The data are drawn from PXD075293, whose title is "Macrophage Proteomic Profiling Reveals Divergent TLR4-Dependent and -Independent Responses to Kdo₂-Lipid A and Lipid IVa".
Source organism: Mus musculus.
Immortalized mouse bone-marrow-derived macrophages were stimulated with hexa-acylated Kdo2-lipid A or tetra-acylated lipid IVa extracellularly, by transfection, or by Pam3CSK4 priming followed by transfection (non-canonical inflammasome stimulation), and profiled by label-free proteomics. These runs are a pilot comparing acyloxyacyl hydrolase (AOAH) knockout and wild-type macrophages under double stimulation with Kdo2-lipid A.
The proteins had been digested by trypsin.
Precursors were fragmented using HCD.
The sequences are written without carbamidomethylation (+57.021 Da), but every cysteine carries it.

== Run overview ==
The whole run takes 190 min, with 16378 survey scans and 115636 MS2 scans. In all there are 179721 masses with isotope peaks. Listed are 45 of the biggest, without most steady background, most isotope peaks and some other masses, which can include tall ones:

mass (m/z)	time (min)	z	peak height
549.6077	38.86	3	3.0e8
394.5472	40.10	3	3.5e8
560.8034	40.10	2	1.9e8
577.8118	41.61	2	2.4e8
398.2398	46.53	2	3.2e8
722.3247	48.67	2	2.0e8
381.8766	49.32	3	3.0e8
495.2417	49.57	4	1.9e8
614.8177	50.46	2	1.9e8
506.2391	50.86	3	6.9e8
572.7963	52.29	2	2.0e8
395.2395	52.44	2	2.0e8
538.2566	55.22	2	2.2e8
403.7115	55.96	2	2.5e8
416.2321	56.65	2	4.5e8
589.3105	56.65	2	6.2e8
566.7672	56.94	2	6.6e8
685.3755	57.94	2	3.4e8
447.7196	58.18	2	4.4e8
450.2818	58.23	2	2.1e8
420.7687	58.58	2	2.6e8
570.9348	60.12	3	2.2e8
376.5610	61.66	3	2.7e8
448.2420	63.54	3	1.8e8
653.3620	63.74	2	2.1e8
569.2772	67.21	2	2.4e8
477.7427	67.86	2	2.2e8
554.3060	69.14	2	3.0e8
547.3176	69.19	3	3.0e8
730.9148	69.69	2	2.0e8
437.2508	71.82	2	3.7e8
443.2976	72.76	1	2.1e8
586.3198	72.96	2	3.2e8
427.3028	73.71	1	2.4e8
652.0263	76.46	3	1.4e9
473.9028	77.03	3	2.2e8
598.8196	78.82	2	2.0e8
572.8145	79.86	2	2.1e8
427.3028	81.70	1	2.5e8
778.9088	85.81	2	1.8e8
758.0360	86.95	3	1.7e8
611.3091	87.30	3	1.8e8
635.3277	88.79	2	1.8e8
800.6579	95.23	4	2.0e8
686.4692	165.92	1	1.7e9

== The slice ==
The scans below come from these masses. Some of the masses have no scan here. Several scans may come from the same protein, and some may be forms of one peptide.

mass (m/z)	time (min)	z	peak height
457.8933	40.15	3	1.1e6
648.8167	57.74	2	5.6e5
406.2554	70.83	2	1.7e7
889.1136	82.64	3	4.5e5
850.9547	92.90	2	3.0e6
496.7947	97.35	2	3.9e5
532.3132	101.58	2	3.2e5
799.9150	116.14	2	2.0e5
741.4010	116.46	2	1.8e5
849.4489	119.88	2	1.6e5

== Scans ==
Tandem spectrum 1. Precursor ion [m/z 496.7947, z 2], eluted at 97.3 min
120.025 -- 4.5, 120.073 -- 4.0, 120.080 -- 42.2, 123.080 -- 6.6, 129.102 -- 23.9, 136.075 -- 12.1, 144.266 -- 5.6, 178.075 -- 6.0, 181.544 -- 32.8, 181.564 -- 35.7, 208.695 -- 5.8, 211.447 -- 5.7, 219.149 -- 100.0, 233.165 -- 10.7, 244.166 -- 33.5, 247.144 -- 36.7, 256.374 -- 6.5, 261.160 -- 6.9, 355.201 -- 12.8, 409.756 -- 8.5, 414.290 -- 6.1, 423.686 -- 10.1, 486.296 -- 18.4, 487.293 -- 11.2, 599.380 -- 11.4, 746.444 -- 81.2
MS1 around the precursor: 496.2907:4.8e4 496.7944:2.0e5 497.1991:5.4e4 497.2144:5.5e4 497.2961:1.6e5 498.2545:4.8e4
Candidate: FVFILEPK
Est. probability: 0.98
Next best: none in contention
Peak annotations: 120.080 [F immonium] | 129.102 [y1-H2O+] | 219.149 [a2+] | 233.165 [int. FI-CO] | 244.166 [y2+] | 247.144 [b2+] | 261.160 [int. FI] | 355.201 [y3-H2O+] | 486.296 [y4+] | 599.380 [y5+] | 746.444 [y6+]

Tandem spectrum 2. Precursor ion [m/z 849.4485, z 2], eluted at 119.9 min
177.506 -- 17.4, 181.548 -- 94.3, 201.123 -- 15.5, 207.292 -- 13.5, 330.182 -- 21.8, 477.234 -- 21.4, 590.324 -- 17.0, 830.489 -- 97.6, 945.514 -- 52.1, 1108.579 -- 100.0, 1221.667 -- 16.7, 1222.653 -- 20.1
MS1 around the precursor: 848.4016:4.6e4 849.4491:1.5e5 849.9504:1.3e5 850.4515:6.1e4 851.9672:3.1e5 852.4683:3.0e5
Candidate: VTFEIYDPNLAFLR
Est. probability: 0.90
Next best: none in contention
Peak annotations: 201.123 [b2+] | 330.182 [b3-H2O+] | 477.234 [b4+] | 590.324 [b5+] | 830.489 [y7+] | 945.514 [y8+] | 1108.579 [y9+] | 1221.667 [y10+]

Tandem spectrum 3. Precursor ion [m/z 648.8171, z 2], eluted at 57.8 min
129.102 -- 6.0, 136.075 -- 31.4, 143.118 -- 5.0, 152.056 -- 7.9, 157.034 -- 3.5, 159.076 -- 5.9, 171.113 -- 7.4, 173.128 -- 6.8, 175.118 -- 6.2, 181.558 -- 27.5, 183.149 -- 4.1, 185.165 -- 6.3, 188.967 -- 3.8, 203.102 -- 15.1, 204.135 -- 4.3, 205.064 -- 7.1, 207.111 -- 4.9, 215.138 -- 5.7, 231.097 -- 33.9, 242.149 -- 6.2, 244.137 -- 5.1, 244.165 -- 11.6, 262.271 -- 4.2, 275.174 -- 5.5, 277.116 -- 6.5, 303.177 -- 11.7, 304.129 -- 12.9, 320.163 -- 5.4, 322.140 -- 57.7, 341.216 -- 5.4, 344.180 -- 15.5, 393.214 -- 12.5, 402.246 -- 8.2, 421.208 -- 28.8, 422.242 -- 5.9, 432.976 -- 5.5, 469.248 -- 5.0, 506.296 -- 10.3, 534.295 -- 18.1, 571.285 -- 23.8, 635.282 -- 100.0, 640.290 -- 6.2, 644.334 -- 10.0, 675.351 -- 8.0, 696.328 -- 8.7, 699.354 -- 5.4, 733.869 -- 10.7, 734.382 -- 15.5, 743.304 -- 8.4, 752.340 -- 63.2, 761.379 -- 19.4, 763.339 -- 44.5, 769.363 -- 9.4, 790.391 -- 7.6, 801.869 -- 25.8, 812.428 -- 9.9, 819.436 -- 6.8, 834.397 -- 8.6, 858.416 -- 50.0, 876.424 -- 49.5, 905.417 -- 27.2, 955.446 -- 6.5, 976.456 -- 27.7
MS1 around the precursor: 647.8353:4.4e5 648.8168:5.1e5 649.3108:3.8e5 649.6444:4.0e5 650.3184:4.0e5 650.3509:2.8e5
Candidate: TGYVLQPESM[Oxidation]R
Est. probability: 0.99
Next best: none in contention
Peak annotations: 136.075 [Y immonium] | 159.076 [b2+] | 175.118 [y1+] | 242.149 [int. LQ] | 304.129 [b3-H2O+] | 320.163 [int. GYV] | 322.140 [b3+] | 341.216 [int. VLQ] | 393.214 [a4+] | 421.208 [b4+] | 506.296 [a5+] | 534.295 [b5+] | 571.285 [y5-CH4SO+] | 635.282 [y5+] | 644.334 [b6-H2O+] | 763.339 [y6+] | 812.428 [y7-CH4SO+] | 858.416 [y7-H2O+] | 876.424 [y7+]
Probably mixed in: GTYADDCLVQR, 2+, precursor 649.30. Ions: 303.177 [y2+] | 402.246 [y3+] | 790.391 [y6+] | 905.417 [y7+] | 976.456 [y8+]

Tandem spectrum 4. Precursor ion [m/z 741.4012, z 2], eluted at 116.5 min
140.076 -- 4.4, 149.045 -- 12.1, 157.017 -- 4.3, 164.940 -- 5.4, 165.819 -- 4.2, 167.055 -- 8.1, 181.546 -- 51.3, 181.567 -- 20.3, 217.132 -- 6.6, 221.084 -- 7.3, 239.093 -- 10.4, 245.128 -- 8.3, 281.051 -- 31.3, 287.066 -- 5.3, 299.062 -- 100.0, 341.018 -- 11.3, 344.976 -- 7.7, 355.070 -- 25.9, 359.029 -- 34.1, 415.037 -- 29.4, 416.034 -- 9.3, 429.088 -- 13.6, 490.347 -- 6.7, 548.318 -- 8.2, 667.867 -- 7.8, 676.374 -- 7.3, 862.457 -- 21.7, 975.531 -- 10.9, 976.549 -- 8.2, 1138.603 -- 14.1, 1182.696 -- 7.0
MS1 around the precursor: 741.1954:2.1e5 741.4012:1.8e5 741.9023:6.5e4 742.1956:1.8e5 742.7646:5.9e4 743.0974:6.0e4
Candidate: FPVYLWQPYLR
Est. probability: 0.99
Next best: none in contention
Peak annotations: 217.132 [a2+] | 245.128 [b2+] | 548.318 [y4+] | 667.867 [y10++] | 676.374 [y5+] | 862.457 [y6+] | 975.531 [y7+] | 1138.603 [y8+]

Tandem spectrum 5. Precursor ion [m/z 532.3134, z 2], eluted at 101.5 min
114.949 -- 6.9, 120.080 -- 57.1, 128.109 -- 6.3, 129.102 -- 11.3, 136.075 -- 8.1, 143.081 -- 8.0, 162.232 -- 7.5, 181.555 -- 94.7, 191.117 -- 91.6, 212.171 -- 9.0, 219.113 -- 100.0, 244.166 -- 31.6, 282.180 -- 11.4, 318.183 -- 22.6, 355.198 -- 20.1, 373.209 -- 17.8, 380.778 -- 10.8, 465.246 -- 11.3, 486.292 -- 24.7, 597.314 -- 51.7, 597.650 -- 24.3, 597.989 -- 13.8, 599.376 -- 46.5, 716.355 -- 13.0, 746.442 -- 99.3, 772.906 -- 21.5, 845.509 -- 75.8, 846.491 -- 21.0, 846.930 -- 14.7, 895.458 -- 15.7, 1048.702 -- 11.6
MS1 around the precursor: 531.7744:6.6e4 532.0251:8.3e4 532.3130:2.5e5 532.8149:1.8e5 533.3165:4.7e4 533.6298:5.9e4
Relative to scan 1, this peptide measures about 71.04 Da heavier. Shared peaks include scan 1's y2+, y4+, y5+ and y6+. Moved by the same mass: that scan's b2+ to 318.183 (b3+ here).
Candidate: AFVFILEPK
Est. probability: 0.99
Next best: none in contention
Peak annotations: 120.080 [F immonium] | 129.102 [y1-H2O+] | 191.117 [a2+] | 219.113 [b2+] | 244.166 [y2+] | 318.183 [b3+] | 355.198 [y3-H2O+] | 373.209 [y3+] | 465.246 [b4+] | 486.292 [y4+] | 599.376 [y5+] | 746.442 [y6+] | 845.509 [y7+]

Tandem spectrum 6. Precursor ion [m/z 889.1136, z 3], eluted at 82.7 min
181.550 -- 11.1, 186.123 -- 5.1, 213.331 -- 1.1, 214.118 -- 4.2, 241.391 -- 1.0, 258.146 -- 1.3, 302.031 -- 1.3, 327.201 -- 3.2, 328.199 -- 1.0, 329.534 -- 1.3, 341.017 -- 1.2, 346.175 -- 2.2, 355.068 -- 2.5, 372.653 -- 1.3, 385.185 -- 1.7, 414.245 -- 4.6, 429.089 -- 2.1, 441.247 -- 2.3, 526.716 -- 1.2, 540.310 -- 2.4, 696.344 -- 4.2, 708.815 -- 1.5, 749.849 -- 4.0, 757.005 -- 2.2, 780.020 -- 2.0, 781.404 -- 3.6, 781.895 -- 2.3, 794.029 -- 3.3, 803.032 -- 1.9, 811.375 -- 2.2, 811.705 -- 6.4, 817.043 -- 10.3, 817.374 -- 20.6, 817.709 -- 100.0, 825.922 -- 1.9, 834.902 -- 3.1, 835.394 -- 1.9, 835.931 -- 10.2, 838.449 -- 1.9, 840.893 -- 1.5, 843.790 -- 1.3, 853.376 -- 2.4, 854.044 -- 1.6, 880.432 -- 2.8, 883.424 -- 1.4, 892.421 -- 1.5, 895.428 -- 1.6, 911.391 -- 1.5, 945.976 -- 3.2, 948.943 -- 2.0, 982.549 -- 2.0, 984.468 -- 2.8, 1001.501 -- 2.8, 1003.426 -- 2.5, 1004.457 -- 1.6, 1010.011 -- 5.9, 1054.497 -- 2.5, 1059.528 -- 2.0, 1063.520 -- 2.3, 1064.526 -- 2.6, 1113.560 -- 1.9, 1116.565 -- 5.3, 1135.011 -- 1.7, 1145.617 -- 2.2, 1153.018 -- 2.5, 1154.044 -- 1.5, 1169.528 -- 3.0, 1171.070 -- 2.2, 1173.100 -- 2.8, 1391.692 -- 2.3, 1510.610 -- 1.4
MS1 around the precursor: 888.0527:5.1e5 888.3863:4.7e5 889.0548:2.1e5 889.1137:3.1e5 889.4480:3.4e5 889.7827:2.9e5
Candidate: NVINVQTDLGIPETPKP[Oxidation]SCGDPAAR
Est. probability: 0.15
Next best: NVINVQTDLGIP[Oxidation]ETPKPSCGDPAAR (0.10); NVINVQTDLGIPETP[Oxidation]KPSCGDPAAR (0.10)
These differ only in where the modification sits.
Peak annotations (best match): 186.123 [a2+] | 214.118 [b2+] | 327.201 [b3+] | 414.245 [y4+] | 441.247 [b4+] | 540.310 [b5+] | 749.849 [y14++] | 834.902 [y16++] | 883.424 [prec-NH3+++] | 948.943 [y18++] | 1054.497 [y20-H2O++] | 1063.520 [y20++]

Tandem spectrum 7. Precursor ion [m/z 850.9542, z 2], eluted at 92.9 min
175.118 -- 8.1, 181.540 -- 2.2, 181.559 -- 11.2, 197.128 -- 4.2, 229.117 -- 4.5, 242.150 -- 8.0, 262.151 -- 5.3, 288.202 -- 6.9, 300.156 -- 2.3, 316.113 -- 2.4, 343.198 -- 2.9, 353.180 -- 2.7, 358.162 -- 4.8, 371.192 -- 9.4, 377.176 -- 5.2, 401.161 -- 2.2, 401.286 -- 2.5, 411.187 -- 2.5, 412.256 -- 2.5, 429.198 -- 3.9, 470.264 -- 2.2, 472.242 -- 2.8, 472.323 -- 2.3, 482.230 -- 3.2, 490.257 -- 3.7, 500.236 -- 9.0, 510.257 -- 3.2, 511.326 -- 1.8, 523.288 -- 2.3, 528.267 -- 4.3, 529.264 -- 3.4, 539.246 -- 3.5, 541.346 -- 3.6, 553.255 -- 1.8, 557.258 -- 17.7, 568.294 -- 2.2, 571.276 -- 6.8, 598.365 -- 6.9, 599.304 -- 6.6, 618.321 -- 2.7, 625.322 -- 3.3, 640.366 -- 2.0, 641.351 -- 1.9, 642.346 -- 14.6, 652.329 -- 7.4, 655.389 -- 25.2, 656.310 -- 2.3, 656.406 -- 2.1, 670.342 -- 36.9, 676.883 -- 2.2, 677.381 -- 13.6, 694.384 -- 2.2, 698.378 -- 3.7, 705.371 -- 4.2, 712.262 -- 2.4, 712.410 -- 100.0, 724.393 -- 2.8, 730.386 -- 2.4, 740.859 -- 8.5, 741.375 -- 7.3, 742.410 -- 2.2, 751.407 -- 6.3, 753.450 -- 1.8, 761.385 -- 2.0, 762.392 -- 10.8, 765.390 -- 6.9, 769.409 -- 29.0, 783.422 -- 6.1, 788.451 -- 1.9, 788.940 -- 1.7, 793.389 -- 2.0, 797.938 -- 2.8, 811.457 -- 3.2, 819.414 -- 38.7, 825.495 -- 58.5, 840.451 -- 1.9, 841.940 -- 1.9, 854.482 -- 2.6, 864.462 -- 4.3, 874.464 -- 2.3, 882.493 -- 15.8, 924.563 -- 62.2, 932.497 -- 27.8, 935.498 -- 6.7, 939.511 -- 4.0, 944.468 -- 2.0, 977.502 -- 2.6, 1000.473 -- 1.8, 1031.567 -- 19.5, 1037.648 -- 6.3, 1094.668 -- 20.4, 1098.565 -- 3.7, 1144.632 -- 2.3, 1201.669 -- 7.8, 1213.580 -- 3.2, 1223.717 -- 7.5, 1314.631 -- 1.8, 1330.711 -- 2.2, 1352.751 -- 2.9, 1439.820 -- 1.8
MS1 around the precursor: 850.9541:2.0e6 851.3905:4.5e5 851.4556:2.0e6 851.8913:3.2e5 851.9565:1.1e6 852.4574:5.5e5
Candidate: EVDRLGVMTLPSDLR
Est. probability: 0.90
Next best: EVDRGLVMTLPSDLR (0.05)
These differ by one swap of neighbours.
Peak annotations (best match): 175.118 [y1+] | 229.117 [b2+] | 288.202 [y2+] | 482.230 [b4-H2O+] | 490.257 [y4+] | 652.329 [b6-H2O+] | 670.342 [b6+] | 751.407 [b7-H2O+] | 769.409 [b7+] | 783.422 [y7-H2O+] | 841.940 [prec-H2O++] | 932.497 [y8+] | 1031.567 [y9+] | 1201.669 [y11+]

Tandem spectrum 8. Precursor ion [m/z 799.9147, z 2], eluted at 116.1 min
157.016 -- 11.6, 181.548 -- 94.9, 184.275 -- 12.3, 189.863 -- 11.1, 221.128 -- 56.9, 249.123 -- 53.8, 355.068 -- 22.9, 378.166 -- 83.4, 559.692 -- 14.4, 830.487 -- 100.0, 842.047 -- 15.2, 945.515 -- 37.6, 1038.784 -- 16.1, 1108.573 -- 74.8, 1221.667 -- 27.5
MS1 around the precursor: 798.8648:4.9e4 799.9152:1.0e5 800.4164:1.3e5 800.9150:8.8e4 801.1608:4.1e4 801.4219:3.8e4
Against scan 2, this peptide measures about 99.07 Da lighter. Shared peaks include scan 2's y7+, y8+, y9+ and y10+. Moved by the same mass: scan 2's b4+ to 378.166 (b3+ here).
Candidate: TFEIYDPNLAFLR
Est. probability: 0.90
Next best: none in contention
Peak annotations: 221.128 [a2+] | 249.123 [b2+] | 378.166 [b3+] | 830.487 [y7+] | 945.515 [y8+] | 1108.573 [y9+] | 1221.667 [y10+]

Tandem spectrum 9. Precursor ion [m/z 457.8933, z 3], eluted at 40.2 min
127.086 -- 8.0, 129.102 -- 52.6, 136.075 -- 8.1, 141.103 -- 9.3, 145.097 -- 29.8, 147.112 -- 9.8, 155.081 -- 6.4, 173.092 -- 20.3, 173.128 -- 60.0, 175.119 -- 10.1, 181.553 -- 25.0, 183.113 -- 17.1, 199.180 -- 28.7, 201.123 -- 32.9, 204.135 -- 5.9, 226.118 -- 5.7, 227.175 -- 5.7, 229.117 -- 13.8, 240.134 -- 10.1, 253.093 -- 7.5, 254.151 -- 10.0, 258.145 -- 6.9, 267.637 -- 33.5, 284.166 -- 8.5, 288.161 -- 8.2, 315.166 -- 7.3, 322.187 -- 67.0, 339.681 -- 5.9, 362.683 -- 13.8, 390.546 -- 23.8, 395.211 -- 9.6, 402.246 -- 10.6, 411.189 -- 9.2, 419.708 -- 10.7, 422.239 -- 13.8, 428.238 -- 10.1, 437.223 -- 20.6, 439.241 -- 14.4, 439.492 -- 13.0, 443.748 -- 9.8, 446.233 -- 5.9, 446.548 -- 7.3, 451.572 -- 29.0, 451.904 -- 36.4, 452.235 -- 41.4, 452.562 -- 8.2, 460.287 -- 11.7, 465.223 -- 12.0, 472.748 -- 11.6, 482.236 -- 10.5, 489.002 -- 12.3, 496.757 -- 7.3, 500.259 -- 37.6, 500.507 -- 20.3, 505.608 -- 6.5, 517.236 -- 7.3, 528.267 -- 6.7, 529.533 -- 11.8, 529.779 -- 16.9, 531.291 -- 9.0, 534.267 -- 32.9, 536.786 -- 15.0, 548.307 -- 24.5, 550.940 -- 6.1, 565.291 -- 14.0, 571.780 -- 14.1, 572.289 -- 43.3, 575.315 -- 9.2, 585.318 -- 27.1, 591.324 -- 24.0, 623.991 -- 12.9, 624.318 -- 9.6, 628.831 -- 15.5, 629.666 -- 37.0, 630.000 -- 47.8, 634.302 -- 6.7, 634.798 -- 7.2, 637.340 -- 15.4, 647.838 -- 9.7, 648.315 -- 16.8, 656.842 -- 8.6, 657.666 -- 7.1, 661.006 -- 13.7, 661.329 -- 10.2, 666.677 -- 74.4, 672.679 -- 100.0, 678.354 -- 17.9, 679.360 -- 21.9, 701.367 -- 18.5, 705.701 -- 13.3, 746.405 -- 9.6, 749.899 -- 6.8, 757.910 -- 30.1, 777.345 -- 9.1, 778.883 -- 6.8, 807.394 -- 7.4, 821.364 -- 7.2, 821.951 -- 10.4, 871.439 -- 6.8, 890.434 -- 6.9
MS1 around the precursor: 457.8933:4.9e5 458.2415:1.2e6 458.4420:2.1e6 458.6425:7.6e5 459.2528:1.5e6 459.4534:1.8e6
Candidate: TKDHLENPDFR
Est. probability: 0.99
Next best: none in contention
Peak annotations: 173.092 [b3++] | 175.119 [y1+] | 267.637 [y4++] | 322.187 [y2+] | 362.683 [b6++] | 411.189 [b7-NH3++] | 419.708 [b7++] | 482.236 [b4+] | 517.236 [y4-NH3+] | 534.267 [y4+] | 648.315 [y5+] | 777.345 [y6+] | 890.434 [y7+]

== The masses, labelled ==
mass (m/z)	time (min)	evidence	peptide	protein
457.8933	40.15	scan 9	TKDHLENPDFR	Plcg2
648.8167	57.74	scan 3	TGYVLQPESM[Oxidation]R	Plcg2
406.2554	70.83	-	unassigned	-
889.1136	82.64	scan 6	NVINVQTDLGIPETPKP[Oxidation]SCGDPAAR (only a guess)	Ptprc, if the peptide is right
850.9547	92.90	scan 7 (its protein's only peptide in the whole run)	EVDRLGVMTLPSDLR	Ppfia1 (rests on one peptide)
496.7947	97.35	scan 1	FVFILEPK	Plcg2
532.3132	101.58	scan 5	AFVFILEPK	Plcg2
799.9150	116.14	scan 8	TFEIYDPNLAFLR	Plcg2
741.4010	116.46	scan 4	FPVYLWQPYLR	Niban1
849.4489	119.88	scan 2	VTFEIYDPNLAFLR	Plcg2

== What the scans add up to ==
- Scans 1, 2, 3, 5, 8 and 9: 6 peptides of 1-phosphatidylinositol 4,5-bisphosphate phosphodiesterase gamma-2 (Plcg2, Q8CIH5). These scans cover residues 871-879, 943-953, 1034-1044 and 1120-1133 of its 1265 residues.